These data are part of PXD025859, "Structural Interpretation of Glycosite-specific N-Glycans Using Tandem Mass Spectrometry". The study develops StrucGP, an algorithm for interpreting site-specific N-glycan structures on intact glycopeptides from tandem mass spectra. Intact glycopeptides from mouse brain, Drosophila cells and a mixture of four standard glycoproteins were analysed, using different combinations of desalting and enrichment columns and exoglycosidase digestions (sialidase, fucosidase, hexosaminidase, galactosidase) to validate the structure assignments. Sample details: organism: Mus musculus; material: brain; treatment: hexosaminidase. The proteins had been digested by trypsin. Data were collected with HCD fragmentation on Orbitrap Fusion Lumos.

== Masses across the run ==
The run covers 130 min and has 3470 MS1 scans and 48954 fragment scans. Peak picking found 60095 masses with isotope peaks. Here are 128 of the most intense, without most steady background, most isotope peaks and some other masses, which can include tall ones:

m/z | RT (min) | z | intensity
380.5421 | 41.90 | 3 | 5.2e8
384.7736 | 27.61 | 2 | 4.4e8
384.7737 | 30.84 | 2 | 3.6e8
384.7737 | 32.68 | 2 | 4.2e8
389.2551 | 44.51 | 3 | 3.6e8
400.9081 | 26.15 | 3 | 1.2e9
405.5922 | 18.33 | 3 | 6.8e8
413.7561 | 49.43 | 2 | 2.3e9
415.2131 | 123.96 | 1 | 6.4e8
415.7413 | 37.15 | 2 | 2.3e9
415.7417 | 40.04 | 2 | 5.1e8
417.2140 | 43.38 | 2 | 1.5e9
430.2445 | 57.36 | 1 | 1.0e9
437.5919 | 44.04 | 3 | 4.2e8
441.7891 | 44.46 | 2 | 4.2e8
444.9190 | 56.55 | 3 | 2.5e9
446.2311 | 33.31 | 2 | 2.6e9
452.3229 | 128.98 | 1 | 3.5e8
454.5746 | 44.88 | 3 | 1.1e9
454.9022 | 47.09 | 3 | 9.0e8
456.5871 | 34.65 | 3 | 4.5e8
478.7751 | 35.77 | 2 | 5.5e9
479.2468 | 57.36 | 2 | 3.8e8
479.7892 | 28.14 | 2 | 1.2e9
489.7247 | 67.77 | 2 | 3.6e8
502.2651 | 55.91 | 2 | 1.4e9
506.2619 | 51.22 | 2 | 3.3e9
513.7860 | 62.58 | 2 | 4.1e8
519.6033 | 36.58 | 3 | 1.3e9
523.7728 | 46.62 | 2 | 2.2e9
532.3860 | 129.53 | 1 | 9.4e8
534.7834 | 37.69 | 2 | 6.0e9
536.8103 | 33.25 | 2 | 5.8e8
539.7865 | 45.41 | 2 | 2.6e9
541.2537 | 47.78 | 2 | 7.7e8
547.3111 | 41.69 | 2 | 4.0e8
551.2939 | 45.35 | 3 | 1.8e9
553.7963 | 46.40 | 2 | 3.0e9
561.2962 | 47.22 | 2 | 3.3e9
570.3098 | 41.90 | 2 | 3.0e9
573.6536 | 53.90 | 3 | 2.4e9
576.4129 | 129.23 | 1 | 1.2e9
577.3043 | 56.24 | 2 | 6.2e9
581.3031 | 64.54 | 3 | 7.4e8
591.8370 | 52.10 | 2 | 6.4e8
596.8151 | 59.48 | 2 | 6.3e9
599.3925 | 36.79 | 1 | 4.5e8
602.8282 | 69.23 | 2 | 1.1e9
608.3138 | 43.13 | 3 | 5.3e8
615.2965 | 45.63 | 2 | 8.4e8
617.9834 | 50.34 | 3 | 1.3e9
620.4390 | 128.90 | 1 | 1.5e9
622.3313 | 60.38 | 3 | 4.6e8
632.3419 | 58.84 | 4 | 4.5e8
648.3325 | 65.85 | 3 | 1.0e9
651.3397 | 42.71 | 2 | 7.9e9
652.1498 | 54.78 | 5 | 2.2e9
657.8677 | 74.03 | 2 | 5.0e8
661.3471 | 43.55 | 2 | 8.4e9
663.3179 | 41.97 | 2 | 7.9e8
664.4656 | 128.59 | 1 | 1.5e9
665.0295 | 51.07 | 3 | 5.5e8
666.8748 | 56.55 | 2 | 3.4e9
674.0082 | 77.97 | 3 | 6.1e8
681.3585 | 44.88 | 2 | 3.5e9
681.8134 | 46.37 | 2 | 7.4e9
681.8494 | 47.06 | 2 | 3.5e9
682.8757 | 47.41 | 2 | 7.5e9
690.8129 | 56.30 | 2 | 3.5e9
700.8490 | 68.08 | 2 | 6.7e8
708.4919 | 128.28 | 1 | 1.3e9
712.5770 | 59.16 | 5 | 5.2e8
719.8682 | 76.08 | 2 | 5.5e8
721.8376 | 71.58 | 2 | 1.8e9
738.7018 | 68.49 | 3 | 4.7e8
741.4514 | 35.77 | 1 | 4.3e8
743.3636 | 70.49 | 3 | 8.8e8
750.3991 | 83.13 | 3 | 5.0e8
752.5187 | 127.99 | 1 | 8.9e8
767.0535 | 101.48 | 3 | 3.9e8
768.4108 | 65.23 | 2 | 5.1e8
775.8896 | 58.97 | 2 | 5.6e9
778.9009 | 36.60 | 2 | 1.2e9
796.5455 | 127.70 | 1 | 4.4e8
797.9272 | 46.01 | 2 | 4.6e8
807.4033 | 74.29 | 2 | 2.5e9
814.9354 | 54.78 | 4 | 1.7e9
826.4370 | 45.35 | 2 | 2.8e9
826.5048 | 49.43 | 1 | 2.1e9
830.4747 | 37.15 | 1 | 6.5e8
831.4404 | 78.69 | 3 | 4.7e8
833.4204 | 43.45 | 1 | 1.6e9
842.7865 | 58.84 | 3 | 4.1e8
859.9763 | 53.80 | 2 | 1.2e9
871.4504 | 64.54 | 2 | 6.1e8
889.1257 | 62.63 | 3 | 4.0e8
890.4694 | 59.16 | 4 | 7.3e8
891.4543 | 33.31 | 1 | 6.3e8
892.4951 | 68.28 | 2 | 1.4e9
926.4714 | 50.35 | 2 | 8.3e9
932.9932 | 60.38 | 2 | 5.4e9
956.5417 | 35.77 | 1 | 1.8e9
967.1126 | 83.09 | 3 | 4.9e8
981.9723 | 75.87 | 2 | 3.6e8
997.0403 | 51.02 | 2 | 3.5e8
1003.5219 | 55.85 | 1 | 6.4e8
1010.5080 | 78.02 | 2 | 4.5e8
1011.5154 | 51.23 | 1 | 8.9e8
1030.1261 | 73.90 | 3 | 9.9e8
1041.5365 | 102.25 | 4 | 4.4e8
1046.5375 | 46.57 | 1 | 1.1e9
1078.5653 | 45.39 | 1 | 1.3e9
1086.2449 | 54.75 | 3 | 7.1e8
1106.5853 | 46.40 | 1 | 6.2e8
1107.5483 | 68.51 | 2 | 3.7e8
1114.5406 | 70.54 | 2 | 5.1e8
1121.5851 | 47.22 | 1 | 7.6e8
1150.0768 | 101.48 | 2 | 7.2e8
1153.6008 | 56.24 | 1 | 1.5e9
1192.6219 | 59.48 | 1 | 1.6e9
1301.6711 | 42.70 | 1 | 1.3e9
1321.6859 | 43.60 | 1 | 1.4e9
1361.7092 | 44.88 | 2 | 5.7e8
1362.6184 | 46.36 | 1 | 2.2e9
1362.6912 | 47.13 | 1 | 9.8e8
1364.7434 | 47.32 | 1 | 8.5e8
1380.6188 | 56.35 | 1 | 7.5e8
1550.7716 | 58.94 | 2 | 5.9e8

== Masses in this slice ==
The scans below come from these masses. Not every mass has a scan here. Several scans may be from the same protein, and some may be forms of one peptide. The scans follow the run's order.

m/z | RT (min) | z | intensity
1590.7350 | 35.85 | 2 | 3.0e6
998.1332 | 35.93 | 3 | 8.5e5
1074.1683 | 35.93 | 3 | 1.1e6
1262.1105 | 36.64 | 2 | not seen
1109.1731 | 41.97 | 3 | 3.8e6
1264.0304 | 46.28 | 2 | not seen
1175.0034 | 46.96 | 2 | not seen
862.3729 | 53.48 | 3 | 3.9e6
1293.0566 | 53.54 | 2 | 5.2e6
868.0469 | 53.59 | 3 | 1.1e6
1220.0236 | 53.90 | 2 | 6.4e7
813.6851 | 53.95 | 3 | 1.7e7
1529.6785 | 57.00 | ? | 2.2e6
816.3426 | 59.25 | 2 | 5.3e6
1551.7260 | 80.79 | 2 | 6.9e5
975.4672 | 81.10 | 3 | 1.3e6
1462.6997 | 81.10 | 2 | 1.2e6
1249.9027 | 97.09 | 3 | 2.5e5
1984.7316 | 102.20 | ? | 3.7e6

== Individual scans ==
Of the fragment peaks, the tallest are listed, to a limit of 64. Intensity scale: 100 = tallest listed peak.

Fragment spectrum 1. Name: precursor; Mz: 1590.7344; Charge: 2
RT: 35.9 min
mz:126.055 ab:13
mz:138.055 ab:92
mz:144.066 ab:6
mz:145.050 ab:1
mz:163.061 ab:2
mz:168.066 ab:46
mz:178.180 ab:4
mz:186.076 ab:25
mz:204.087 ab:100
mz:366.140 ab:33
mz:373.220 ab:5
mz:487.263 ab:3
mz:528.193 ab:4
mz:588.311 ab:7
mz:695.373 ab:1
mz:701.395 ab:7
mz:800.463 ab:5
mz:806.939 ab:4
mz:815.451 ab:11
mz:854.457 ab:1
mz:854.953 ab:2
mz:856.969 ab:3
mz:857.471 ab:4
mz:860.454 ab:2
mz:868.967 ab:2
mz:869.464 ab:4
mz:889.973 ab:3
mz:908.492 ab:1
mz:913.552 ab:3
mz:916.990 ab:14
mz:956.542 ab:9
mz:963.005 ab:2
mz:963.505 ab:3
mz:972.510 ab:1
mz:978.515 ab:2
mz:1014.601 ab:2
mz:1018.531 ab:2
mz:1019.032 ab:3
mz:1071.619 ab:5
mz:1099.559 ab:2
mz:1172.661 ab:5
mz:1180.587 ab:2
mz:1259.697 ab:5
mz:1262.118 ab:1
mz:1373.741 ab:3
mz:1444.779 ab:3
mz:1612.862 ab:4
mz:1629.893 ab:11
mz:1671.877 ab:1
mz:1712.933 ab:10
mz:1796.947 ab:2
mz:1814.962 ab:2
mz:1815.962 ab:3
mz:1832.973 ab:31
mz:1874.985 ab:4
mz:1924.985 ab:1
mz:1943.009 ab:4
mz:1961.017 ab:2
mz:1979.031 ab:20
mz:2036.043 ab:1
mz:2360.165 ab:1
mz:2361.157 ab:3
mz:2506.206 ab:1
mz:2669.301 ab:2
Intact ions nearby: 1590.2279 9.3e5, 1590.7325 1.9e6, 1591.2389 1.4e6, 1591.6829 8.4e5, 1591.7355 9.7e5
Assignment: GKANSTGTLVITNPTR with an N-glycan of about 1550 Da, composition not settled, taking the precursor as the M+1 isotope peak
Probability: 0.90
Peaks accounted for: HexNAc fragment 138.055; HexNAc fragment 144.066; HexNAc-2H2O 168.066; HexNAc-H2O 186.076; HexNAc 204.087; HexHexNAc 366.140; y(3) 373.220; y(4) 487.263; Hex2HexNAc 528.193; y(5) 588.311; y(6) 701.395; y(7) 800.463; Y0++ 815.451; y(8) 913.552; Y1++ 916.990; y(9) 1014.601; Y2++ 1018.531; Y2++ isotope 1019.032; y(10) 1071.619; Y3++ 1099.559; y(11) 1172.661; Y4++ 1180.587; y(12) 1259.697; y(13) 1373.741; y(14) 1444.779; Y0 1629.893; Y1 1832.973; Y1+Fuc 1979.031; Y2 2036.043; Y4 2360.165; Y4 isotope 2361.157

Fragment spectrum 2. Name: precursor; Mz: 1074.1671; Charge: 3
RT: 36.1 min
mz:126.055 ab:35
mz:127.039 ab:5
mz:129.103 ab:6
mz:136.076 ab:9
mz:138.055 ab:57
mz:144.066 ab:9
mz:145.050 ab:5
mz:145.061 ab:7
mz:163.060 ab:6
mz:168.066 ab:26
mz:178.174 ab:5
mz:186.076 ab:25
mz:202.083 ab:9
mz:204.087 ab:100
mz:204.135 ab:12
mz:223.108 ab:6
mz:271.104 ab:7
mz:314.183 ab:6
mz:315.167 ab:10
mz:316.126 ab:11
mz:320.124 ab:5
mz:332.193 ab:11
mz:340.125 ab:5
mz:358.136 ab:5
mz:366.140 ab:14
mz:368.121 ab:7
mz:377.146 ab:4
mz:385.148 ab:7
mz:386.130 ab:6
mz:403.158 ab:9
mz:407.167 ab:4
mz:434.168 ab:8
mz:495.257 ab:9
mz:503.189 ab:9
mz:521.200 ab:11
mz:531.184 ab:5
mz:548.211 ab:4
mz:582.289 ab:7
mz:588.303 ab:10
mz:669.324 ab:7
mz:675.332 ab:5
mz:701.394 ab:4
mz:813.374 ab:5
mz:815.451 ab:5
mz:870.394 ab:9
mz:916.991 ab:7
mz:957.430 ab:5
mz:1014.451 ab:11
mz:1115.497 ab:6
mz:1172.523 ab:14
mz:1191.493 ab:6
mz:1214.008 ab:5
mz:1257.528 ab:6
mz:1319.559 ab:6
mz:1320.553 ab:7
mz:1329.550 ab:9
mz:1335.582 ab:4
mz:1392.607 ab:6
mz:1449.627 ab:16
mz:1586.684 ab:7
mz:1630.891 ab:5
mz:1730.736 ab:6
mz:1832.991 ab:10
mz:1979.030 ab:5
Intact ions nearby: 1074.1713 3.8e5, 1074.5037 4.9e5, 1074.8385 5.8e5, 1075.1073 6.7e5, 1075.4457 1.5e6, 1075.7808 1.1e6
Assignment: no peptide assigned

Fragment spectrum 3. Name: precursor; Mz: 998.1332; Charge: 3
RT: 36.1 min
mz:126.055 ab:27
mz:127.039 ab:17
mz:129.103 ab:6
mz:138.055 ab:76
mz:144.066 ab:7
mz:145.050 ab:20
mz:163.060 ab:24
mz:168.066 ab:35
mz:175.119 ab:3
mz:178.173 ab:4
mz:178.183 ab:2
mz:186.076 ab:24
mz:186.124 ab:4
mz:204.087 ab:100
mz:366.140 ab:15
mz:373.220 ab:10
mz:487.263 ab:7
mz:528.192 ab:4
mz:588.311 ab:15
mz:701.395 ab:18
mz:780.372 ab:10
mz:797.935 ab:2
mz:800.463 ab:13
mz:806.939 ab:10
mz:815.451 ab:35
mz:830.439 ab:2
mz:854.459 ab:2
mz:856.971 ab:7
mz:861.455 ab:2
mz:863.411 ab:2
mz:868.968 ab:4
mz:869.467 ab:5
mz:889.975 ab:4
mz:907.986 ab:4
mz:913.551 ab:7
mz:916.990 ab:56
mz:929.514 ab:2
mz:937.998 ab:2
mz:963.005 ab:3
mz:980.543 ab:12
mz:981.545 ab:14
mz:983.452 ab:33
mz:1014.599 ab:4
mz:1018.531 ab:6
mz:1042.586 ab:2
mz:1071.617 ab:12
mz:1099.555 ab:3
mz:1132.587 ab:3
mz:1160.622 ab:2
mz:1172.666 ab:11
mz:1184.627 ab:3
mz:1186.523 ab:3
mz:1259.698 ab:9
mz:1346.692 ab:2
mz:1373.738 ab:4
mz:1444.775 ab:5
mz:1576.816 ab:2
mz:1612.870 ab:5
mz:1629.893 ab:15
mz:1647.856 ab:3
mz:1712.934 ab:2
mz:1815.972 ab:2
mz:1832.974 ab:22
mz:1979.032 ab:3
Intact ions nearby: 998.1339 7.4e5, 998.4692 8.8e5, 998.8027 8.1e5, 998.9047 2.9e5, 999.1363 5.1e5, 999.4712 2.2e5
Assignment: GKAN(HexNAc2Hex5Fuc1)STGTLVITNPTR
Probability: 0.90
Peaks accounted for: HexNAc fragment 138.055; HexNAc fragment 144.066; HexNAc-2H2O 168.066; y(1) 175.119; HexNAc-H2O 186.076; b(2) 186.124; HexNAc 204.087; HexHexNAc 366.140; y(3) 373.220; y(4) 487.263; Hex2HexNAc 528.192; y(5) 588.311; y(6) 701.395; y(7) 800.463; Y0++ 815.451; b(9) 830.439; y(8) 913.551; Y1++ 916.990; b(10) 929.514; y(9) 1014.599; Y2++ 1018.531; b(11) 1042.586; y(10) 1071.617; Y3++ 1099.555; y(11) 1172.666; y(12) 1259.698; y(13) 1373.738; y(14) 1444.775; Y0 1629.893; Y1 1832.974; Y1+Fuc 1979.032

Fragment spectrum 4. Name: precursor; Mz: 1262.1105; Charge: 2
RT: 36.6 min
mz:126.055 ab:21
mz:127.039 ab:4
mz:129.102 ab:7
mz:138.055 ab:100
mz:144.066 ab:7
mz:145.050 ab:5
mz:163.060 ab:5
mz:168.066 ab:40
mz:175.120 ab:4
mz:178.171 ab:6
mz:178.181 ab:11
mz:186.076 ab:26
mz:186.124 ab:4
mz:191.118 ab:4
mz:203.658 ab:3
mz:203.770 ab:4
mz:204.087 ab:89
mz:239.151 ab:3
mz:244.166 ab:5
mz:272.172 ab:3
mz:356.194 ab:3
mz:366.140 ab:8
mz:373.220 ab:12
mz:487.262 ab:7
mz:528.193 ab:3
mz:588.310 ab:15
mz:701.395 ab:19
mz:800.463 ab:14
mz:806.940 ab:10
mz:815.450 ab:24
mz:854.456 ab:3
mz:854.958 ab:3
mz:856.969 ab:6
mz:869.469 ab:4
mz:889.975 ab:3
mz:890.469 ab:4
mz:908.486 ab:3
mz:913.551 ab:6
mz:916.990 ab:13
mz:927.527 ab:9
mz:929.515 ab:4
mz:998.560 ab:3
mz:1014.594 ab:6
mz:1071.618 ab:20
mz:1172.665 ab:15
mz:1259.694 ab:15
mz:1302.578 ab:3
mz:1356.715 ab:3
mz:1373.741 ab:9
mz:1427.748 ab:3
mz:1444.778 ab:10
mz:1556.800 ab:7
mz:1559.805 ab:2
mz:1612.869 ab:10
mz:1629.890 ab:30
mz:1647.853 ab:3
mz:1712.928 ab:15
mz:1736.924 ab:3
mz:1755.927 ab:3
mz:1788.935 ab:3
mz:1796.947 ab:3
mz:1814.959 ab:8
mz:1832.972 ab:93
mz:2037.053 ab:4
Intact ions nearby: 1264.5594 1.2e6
Assignment: GKAN(HexNAc2Hex3)STGTLVITNPTR isolated at M+1
Probability: 0.90
Peaks accounted for: HexNAc fragment 138.055; HexNAc fragment 144.066; HexNAc-2H2O 168.066; y(1) 175.120; HexNAc-H2O 186.076; b(2) 186.124; HexNAc 204.087; b(3)-H2O 239.151; y(3)-NH3 356.194; HexHexNAc 366.140; y(3) 373.220; y(4) 487.262; Hex2HexNAc 528.193; y(5) 588.310; y(6) 701.395; y(7) 800.463; Y0++ 815.450; y(8) 913.551; Y1++ 916.990; b(10) 929.515; y(9) 1014.594; y(10) 1071.618; y(11) 1172.665; y(12) 1259.694; y(13)-NH3 1356.715; y(13) 1373.741; y(14)-NH3 1427.748; y(14) 1444.778; Y0 1629.890; Y1 1832.972

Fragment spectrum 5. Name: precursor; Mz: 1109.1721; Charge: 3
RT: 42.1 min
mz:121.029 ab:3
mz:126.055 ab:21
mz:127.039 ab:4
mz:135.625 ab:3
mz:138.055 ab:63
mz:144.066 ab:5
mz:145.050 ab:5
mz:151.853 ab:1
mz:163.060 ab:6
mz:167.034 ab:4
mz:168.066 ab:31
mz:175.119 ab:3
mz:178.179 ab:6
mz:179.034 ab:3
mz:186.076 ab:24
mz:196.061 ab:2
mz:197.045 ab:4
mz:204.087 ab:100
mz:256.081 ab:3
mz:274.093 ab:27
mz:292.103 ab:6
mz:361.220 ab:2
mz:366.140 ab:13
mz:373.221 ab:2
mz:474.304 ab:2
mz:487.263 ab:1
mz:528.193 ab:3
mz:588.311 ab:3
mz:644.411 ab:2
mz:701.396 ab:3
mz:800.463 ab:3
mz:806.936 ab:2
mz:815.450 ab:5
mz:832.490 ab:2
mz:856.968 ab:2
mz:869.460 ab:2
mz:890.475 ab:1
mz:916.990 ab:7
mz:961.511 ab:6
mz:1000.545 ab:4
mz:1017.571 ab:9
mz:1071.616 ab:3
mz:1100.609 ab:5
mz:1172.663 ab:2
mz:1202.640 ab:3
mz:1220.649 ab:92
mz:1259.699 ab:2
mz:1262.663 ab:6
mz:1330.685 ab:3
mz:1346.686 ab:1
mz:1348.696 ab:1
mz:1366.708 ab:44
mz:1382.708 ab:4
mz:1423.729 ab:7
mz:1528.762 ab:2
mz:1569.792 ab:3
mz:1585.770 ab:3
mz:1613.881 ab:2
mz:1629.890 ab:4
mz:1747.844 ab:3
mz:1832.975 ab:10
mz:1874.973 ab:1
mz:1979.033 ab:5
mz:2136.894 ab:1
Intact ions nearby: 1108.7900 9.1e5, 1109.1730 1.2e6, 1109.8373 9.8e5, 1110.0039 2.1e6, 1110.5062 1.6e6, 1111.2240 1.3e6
Assignment: GKAN(HexNAc3Hex4Fuc1NeuAc1)STGTLVITNPTR isolated at M+1
Probability: 0.90
Peaks accounted for: HexNAc fragment 138.055; HexNAc fragment 144.066; HexNAc-2H2O 168.066; y(1) 175.119; HexNAc-H2O 186.076; HexNAc 204.087; NeuAc-H2O 274.093; NeuAc 292.103; HexHexNAc 366.140; y(3) 373.221; y(4) 487.263; Hex2HexNAc 528.193; y(5) 588.311; y(6) 701.396; y(7) 800.463; Y0++ 815.450; Y1++ 916.990; y(10) 1071.616; y(11) 1172.663; y(12) 1259.699; Y0 1629.890; Y1 1832.975; Y1+Fuc 1979.033

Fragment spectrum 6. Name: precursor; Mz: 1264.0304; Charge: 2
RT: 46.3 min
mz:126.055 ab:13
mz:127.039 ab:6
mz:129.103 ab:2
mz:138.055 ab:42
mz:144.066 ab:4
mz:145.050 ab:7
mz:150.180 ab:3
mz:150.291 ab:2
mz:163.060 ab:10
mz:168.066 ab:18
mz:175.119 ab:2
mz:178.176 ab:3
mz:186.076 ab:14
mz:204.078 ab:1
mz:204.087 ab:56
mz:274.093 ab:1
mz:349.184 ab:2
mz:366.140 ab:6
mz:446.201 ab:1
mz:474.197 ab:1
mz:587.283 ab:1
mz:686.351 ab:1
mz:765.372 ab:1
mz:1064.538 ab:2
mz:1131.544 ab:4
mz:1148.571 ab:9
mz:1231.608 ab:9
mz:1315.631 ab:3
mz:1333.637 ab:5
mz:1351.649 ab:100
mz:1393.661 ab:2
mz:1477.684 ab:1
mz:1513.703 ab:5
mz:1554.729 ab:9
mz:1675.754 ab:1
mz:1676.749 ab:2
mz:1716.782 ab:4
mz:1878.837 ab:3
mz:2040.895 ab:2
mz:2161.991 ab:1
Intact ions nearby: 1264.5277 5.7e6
Assignment: GTEWLVN(HexNAc2Hex6)SSR
Probability: 0.90
Peaks accounted for: HexNAc fragment 138.055; HexNAc fragment 144.066; HexNAc-2H2O 168.066; y(1) 175.119; HexNAc-H2O 186.076; HexNAc 204.087; y(3) 349.184; HexHexNAc 366.140; y(4)-NH3 446.201; b(4) 474.197; b(5) 587.283; b(6) 686.351; Y0 1148.571; Y1 1351.649; Y2 1554.729; Y3 1716.782; Y4 1878.837; Y5 2040.895

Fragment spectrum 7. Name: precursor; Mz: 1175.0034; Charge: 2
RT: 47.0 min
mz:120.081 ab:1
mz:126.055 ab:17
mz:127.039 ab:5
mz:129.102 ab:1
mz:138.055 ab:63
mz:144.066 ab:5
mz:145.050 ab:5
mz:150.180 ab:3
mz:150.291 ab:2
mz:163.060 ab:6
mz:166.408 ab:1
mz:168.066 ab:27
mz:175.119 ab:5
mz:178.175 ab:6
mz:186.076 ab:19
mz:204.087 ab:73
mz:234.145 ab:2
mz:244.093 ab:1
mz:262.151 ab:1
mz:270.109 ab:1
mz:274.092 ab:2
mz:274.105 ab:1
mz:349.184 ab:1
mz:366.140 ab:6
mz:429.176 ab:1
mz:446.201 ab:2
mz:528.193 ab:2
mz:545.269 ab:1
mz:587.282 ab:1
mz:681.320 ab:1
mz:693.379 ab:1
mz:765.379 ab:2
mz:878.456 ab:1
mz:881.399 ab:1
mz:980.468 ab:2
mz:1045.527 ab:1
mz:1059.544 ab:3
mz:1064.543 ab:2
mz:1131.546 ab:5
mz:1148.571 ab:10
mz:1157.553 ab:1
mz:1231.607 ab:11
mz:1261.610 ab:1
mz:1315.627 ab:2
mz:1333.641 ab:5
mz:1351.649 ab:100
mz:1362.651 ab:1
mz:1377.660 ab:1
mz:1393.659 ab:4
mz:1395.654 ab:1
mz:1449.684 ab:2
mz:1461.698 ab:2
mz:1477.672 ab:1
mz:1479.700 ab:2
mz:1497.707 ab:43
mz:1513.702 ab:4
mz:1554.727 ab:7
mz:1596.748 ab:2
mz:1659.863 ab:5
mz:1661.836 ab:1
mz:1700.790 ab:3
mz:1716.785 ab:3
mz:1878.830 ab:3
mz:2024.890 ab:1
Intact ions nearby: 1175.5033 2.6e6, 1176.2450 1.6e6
Assignment: GTEWLVN(HexNAc2Hex4Fuc1)SSR
Probability: 0.90
Peaks accounted for: HexNAc fragment 138.055; HexNAc fragment 144.066; HexNAc-2H2O 168.066; y(1) 175.119; HexNAc-H2O 186.076; HexNAc 204.087; y(2) 262.151; b(3)-H2O 270.109; y(3) 349.184; HexHexNAc 366.140; y(4)-NH3 446.201; Hex2HexNAc 528.193; y(5)-NH3 545.269; b(5) 587.282; Y0 1148.571; Y1 1351.649; Y1+Fuc 1497.707; Y2 1554.727; Y2+Fuc 1700.790; Y3 1716.785; Y4 1878.830

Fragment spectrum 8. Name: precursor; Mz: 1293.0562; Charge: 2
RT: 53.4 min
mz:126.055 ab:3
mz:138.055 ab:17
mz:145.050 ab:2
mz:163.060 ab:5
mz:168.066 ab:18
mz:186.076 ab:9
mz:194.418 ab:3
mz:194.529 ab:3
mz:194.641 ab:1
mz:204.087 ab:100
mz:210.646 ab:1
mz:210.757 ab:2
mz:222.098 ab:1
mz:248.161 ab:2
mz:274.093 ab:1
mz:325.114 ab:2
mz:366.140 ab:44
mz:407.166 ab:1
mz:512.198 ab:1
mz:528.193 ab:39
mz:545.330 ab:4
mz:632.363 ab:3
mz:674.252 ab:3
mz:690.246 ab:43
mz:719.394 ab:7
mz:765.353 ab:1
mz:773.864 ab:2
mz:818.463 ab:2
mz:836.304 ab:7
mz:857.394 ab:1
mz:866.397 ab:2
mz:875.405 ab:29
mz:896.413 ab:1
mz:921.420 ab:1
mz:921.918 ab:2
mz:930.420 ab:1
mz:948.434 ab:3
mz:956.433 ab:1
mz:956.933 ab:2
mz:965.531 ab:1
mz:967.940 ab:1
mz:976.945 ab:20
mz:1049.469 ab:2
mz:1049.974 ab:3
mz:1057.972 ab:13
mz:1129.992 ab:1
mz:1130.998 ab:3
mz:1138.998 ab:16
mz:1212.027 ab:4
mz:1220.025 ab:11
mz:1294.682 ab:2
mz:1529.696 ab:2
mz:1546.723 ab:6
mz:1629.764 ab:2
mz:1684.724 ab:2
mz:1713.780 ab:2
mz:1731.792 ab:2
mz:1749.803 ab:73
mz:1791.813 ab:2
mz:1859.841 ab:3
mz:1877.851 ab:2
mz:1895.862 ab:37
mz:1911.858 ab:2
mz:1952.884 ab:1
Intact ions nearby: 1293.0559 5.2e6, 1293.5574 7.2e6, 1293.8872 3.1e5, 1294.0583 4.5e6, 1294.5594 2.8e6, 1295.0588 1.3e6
Assignment: GN(HexNAc2Hex3Fuc1)YSC(cam)FVSSPSITK
Probability: 0.90
Peaks accounted for: HexNAc fragment 138.055; HexNAc-2H2O 168.066; HexNAc-H2O 186.076; HexNAc 204.087; y(2) 248.161; HexHexNAc 366.140; HexHexNAcFuc 512.198; Hex2HexNAc 528.193; y(5) 545.330; y(6) 632.363; y(7) 719.394; Y0++ 773.864; y(8) 818.463; Y1++ 875.405; Y1+Fuc++ 948.434; y(9) 965.531; Y2++ 976.945; Y2+Fuc++ 1049.974; Y3++ 1057.972; Y4++ 1138.998; Y5++ 1220.025; Y0 1546.723; Y1 1749.803; Y1+Fuc 1895.862; Y2 1952.884

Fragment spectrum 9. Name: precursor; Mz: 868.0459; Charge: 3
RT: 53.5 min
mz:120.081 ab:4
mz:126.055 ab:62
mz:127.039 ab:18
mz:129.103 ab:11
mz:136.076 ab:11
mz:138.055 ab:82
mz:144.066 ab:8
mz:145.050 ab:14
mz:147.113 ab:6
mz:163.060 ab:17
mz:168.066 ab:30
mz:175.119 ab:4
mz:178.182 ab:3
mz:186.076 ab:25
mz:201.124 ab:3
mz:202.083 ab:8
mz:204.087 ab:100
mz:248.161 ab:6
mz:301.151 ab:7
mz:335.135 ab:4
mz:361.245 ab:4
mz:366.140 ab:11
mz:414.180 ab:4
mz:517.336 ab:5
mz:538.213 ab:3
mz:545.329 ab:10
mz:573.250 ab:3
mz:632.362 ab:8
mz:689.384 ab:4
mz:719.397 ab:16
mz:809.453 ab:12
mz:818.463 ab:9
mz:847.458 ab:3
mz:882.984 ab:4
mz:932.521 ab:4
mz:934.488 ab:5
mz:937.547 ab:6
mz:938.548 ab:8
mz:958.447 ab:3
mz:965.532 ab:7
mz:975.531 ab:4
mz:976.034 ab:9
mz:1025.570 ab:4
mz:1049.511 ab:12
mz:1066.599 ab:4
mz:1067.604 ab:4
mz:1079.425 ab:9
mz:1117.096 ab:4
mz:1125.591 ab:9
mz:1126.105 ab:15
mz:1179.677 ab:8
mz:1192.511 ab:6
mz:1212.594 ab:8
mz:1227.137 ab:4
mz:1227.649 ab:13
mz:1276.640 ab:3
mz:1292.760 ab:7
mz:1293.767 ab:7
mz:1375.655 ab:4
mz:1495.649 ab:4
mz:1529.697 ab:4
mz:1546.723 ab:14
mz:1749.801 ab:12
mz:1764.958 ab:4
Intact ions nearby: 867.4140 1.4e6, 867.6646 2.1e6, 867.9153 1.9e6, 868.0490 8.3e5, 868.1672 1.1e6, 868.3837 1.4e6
Assignment: GNYSC(cam)FVSSPSITK carrying about 1054 Da of N-glycan of unsettled composition, taking the precursor as the M+1 isotope peak
Probability: 0.90
Peaks accounted for: immonium F 120.081; y(1)-H2O 129.103; immonium Y 136.076; HexNAc fragment 138.055; HexNAc fragment 144.066; y(1) 147.113; HexNAc-2H2O 168.066; HexNAc-H2O 186.076; int. SI 201.124; HexNAc 204.087; y(2) 248.161; b(3) 335.135; y(3) 361.245; HexHexNAc 366.140; y(5) 545.329; y(6) 632.362; y(7) 719.397; y(8) 818.463; y(9) 965.532; y(11) 1212.594; y(12) 1375.655; Y0 1546.723; Y1 1749.801

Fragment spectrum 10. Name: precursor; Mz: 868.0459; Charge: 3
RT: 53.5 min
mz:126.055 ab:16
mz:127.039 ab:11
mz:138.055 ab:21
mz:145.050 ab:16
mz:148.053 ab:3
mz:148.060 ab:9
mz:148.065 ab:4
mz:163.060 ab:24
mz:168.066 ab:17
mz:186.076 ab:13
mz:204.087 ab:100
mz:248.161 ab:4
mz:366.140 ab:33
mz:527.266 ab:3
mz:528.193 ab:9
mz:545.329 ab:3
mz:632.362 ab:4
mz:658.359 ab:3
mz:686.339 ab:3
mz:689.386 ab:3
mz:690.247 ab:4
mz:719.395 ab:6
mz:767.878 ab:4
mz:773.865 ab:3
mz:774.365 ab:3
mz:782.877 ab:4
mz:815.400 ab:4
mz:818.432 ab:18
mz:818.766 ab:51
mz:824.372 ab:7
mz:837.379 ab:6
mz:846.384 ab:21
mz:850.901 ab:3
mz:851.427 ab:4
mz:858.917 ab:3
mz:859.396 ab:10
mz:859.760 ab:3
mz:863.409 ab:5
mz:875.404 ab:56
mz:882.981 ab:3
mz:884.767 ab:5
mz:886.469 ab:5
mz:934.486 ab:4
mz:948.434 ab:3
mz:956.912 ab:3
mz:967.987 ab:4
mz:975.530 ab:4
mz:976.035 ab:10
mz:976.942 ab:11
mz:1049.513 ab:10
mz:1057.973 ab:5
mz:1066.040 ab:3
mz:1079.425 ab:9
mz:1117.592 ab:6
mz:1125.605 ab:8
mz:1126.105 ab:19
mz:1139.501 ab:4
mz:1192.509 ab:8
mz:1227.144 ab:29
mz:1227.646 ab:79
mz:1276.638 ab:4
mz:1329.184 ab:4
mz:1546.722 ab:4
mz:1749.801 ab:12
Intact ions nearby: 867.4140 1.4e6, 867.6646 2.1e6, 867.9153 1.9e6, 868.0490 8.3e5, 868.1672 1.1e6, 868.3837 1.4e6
Assignment: GNYSC(cam)FVSSPSITK with an N-glycan of about 1054 Da, composition not settled, taking the precursor as the M+1 isotope peak
Probability: 0.90
Peaks accounted for: HexNAc fragment 138.055; HexNAc-2H2O 168.066; HexNAc-H2O 186.076; HexNAc 204.087; y(2) 248.161; HexHexNAc 366.140; Hex2HexNAc 528.193; y(5) 545.329; y(6) 632.362; y(7) 719.395; Y0++ 773.865; Y0++ isotope 774.365; Y1++ 875.404; Y2++ 976.942; Y3++ 1057.973; Y0 1546.722; Y1 1749.801

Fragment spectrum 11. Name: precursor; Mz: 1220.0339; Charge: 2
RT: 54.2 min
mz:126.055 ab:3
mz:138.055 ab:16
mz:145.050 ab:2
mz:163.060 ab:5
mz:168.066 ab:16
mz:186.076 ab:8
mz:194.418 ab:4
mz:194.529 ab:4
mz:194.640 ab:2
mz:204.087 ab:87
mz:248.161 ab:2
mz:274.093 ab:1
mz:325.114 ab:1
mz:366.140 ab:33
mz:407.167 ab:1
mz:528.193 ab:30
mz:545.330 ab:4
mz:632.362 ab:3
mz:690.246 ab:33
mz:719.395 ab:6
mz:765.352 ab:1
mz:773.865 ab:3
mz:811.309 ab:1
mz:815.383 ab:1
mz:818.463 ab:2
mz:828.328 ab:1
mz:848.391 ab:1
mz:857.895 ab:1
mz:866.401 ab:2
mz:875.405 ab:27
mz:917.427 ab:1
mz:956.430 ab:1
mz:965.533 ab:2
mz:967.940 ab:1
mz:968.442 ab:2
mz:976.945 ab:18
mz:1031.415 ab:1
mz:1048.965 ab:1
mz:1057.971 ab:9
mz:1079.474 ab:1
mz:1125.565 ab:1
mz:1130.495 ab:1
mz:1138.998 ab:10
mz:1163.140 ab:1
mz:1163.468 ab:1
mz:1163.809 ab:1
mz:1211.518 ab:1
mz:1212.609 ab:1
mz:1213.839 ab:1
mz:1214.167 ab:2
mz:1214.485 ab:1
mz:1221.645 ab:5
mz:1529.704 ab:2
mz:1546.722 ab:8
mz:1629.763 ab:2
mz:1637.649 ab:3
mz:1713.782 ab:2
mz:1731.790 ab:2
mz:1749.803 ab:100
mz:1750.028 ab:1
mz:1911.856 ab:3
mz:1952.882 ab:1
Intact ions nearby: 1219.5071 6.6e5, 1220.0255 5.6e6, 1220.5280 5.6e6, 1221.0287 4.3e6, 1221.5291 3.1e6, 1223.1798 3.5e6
Assignment: GNYSC(cam)FVSSPSITK, glycosylated (about 892 Da of glycan, composition uncertain)
Probability: 0.90
Peaks accounted for: HexNAc fragment 138.055; HexNAc-2H2O 168.066; HexNAc-H2O 186.076; HexNAc 204.087; y(2) 248.161; HexHexNAc 366.140; Hex2HexNAc 528.193; y(5) 545.330; y(6) 632.362; y(7) 719.395; Y0++ 773.865; b(7)-NH3 811.309; y(8) 818.463; b(7) 828.328; Y1++ 875.405; y(9) 965.533; Y2++ 976.945; Y3++ 1057.971; y(10) 1125.565; Y4++ 1138.998; Y0 1546.722; Y1 1749.803; Y2 1952.882

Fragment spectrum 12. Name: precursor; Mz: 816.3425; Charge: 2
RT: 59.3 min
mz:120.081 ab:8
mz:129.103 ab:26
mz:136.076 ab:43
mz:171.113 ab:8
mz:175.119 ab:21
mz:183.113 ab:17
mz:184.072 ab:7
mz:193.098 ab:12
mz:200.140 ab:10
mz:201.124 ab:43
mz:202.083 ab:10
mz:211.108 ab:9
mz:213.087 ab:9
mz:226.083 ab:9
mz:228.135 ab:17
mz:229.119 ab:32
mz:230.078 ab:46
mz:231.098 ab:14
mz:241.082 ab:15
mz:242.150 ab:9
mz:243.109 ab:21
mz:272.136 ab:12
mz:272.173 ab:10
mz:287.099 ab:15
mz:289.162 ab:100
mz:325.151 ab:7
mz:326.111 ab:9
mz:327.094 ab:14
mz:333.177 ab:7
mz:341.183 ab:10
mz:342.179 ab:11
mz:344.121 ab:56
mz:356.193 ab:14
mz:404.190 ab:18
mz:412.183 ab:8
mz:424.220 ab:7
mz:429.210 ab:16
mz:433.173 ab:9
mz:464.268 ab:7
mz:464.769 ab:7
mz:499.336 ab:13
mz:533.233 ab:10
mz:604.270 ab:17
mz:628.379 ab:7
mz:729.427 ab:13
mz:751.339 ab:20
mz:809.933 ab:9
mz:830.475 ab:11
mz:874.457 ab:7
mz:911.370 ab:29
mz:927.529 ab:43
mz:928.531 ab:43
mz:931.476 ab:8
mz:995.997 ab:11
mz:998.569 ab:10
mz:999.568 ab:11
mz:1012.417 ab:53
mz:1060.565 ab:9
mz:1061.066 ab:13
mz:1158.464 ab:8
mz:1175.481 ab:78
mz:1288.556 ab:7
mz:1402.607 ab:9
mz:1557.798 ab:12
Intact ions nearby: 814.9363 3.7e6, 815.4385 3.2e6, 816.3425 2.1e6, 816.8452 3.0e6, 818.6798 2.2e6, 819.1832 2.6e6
Assignment: NDGGIYTC(cam)FAEN(deam)NR
Probability: 0.99
Peaks accounted for: immonium F 120.081; immonium Y 136.076; int. GI 171.113; y(1) 175.119; a(2) 202.083; int. GGI 228.135; b(2) 230.078; y(2)-NH3 272.136; b(3) 287.099; y(2) 289.162; b(4)-H2O 326.111; b(4)-NH3 327.094; b(4) 344.121; y(3) 404.190; y(4) 533.233; y(5) 604.270; y(6) 751.339; y(7) 911.370; y(8) 1012.417; y(9)-NH3 1158.464; y(9) 1175.481; y(10) 1288.556; y(12) 1402.607

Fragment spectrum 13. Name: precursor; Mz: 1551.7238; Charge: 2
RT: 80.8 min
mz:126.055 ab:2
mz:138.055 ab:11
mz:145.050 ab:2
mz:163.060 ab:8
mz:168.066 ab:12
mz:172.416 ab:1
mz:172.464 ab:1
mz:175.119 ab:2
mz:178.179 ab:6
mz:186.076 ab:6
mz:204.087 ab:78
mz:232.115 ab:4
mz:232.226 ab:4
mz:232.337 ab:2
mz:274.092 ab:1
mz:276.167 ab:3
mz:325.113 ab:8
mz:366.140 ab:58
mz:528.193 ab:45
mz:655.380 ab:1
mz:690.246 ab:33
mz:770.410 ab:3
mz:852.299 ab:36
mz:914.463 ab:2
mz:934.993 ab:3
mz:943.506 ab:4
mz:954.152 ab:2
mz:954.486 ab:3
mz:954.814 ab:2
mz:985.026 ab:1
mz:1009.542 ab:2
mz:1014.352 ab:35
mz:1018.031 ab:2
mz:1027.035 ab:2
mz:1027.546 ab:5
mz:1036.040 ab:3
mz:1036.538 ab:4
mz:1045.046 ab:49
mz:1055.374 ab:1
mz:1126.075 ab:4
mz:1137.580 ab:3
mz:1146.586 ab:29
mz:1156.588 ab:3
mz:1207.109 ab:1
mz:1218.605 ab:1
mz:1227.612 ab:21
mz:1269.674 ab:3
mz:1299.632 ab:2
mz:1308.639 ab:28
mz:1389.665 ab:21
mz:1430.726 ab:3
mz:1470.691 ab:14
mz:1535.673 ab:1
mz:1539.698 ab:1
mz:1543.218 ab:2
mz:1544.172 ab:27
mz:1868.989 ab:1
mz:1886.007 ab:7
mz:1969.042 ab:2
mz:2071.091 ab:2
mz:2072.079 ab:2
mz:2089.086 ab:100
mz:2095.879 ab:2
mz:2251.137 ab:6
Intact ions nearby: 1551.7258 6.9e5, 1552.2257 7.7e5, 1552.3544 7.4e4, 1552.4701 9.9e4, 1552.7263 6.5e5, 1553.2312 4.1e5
Assignment: ILIWEDGSLEINN(HexNAc2Hex5)ITR
Probability: 0.90
Peaks accounted for: HexNAc fragment 138.055; HexNAc-2H2O 168.066; y(1) 175.119; HexNAc-H2O 186.076; HexNAc 204.087; y(2) 276.167; HexHexNAc 366.140; Hex2HexNAc 528.193; b(5) 655.380; b(6) 770.410; b(8) 914.463; Y0++ 943.506; b(9)-H2O 1009.542; b(9) 1027.546; Y1++ 1045.046; Y2++ 1146.586; b(10) 1156.588; Y3++ 1227.612; b(11) 1269.674; Y4++ 1308.639; Y5++ 1389.665; Y0 1886.007; Y1 2089.086

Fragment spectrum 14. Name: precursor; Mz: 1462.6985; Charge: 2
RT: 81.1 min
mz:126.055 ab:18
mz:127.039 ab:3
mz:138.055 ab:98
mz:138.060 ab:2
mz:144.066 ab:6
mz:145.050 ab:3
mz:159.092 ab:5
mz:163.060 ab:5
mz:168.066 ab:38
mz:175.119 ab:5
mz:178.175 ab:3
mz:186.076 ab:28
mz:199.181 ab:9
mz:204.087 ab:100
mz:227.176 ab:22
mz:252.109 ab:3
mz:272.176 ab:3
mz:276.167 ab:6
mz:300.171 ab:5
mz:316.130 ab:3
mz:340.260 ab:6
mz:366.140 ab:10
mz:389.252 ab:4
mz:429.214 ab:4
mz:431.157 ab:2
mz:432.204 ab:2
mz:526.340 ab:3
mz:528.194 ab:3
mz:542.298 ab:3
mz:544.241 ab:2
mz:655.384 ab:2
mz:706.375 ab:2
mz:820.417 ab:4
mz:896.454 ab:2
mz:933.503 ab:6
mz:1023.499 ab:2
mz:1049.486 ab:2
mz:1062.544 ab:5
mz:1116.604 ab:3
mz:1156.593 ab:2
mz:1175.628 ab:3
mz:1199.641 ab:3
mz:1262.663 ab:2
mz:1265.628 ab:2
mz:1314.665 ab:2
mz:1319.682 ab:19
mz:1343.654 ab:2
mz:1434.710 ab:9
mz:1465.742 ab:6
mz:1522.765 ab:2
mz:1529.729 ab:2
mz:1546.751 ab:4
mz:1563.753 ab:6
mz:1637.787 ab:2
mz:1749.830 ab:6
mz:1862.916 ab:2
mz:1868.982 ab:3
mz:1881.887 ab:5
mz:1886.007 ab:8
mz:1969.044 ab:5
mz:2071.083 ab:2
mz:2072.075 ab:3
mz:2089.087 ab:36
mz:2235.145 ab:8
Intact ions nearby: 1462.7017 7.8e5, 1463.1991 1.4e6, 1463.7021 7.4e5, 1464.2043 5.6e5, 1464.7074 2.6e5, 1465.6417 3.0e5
Assignment: ILIWEDGSLEINN(HexNAc2Hex3Fuc1)ITR
Probability: 0.90
Peaks accounted for: HexNAc fragment 138.055; HexNAc fragment 144.066; immonium W 159.092; HexNAc-2H2O 168.066; y(1) 175.119; HexNAc-H2O 186.076; a(2) 199.181; HexNAc 204.087; b(2) 227.176; int. IW-CO 272.176; y(2) 276.167; int. IW 300.171; int. WE 316.130; b(3) 340.260; HexHexNAc 366.140; y(3) 389.252; int. IWE 429.214; int. WED 431.157; b(4) 526.340; Hex2HexNAc 528.194; int. LIWE 542.298; int. IWED 544.241; b(5) 655.384; b(8)-H2O 896.454; y(10) 1116.604; b(10) 1156.593; y(12)-NH3 1343.654; y(13)-NH3 1529.729; y(13) 1546.751; Y0 1886.007; Y1 2089.087; Y1+Fuc 2235.145

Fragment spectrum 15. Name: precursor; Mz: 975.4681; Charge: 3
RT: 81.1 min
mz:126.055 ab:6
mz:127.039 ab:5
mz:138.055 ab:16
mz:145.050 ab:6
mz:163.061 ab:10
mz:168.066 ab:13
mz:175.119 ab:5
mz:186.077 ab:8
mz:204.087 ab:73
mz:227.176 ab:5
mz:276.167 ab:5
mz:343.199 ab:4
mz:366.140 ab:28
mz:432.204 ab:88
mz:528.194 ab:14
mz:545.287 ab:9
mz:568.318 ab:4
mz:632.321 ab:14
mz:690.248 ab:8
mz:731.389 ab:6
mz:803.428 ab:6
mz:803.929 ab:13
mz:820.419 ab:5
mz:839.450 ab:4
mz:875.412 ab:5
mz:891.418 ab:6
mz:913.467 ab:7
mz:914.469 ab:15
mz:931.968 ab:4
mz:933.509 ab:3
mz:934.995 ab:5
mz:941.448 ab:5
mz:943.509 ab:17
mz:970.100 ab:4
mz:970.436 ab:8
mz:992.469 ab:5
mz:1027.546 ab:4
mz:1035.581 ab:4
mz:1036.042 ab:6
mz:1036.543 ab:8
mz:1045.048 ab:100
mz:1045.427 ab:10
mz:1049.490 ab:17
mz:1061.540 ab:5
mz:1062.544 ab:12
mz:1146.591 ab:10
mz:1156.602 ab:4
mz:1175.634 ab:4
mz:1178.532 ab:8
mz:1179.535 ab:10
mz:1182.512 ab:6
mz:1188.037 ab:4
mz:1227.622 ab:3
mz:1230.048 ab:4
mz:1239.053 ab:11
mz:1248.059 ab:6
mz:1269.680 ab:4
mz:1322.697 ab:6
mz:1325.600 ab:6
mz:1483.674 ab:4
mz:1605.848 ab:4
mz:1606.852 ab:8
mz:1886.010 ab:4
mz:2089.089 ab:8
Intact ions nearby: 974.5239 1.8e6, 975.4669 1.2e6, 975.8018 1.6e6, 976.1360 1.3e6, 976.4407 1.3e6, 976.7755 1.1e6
Assignment: ILIWEDGSLEINNITR, glycosylated (about 1038 Da of glycan, composition uncertain)
Probability: 0.90
Peaks accounted for: HexNAc fragment 138.055; HexNAc-2H2O 168.066; y(1) 175.119; HexNAc-H2O 186.077; HexNAc 204.087; b(2) 227.176; y(2) 276.167; HexHexNAc 366.140; Hex2HexNAc 528.194; b(8) 914.469; Y0++ 943.509; b(9) 1027.546; Y1++ 1045.048; Y2++ 1146.591; b(10) 1156.602; Y3++ 1227.622; b(11) 1269.680; Y0 1886.010; Y1 2089.089

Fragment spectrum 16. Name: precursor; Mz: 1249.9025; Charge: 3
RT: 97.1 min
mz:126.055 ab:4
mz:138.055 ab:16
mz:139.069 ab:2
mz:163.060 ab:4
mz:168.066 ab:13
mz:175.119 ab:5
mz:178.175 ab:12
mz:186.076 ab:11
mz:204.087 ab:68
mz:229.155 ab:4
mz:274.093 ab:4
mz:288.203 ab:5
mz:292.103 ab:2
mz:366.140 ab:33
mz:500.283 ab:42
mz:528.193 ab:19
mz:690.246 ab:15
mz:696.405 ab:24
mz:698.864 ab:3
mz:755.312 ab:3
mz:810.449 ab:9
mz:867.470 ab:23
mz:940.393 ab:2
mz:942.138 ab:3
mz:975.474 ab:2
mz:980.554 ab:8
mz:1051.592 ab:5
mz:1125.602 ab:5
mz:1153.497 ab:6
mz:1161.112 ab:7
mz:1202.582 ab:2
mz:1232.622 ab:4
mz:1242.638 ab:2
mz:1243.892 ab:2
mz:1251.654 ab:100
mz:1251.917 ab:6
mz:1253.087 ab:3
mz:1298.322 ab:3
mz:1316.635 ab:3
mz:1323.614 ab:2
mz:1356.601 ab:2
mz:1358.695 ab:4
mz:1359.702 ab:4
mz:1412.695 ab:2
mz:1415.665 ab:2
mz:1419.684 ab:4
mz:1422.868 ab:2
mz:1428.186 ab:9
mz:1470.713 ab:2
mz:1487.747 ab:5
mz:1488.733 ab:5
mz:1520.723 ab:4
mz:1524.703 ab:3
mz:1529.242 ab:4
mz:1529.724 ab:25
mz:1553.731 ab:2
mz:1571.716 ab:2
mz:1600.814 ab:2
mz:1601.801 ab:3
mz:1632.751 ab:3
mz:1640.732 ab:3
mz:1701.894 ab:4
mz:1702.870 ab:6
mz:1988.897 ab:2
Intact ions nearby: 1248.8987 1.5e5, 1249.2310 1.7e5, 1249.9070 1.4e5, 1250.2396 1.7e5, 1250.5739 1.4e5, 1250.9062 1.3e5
Assignment: no confident match

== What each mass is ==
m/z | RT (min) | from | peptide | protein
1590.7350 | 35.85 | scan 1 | GKANSTGTLVITNPTR plus an N-glycan near 1550 Da; its composition is open, taking the precursor as the M+1 isotope peak | Cntn1
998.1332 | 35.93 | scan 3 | GKAN(HexNAc2Hex5Fuc1)STGTLVITNPTR | Cntn1
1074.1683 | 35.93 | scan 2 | unlabelled | -
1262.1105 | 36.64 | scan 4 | GKAN(HexNAc2Hex3)STGTLVITNPTR isolated at M+1 | Cntn1
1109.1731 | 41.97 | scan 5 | GKAN(HexNAc3Hex4Fuc1NeuAc1)STGTLVITNPTR isolated at M+1 | Cntn1
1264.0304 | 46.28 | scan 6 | GTEWLVN(HexNAc2Hex6)SSR | Cntn1
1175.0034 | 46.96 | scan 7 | GTEWLVN(HexNAc2Hex4Fuc1)SSR | Cntn1
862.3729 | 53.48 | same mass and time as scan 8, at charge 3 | GN(HexNAc2Hex3Fuc1)YSC(cam)FVSSPSITK | Cntn1
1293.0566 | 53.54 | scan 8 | GN(HexNAc2Hex3Fuc1)YSC(cam)FVSSPSITK | Cntn1
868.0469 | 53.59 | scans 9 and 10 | GNYSC(cam)FVSSPSITK carrying about 1054 Da of N-glycan of unsettled composition, taking the precursor as the M+1 isotope peak | Cntn1
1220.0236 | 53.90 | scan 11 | GNYSC(cam)FVSSPSITK plus an N-glycan near 892 Da; its composition is open | Cntn1
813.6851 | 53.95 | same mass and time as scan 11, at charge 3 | GNYSC(cam)FVSSPSITK plus an N-glycan near 892 Da; its composition is open | Cntn1
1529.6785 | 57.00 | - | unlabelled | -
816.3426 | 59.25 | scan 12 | NDGGIYTC(cam)FAEN(deam)NR | Cntn1
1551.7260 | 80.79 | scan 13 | ILIWEDGSLEINN(HexNAc2Hex5)ITR | Cntn1
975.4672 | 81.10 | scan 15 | ILIWEDGSLEINNITR with an N-glycan of about 1038 Da, composition not settled | Cntn1
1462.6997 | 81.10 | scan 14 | ILIWEDGSLEINN(HexNAc2Hex3Fuc1)ITR | Cntn1
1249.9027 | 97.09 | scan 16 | unlabelled | -
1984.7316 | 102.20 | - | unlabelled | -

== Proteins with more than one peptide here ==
- Scans 1, 3, 4, 5, 6, 7, 8, 9, 10, 11, 12, 13, 14 and 15: 5 peptides of Contactin-1 (Cntn1, P12960). These scans cover residues 207-220 and 451-506 of its 1020 residues.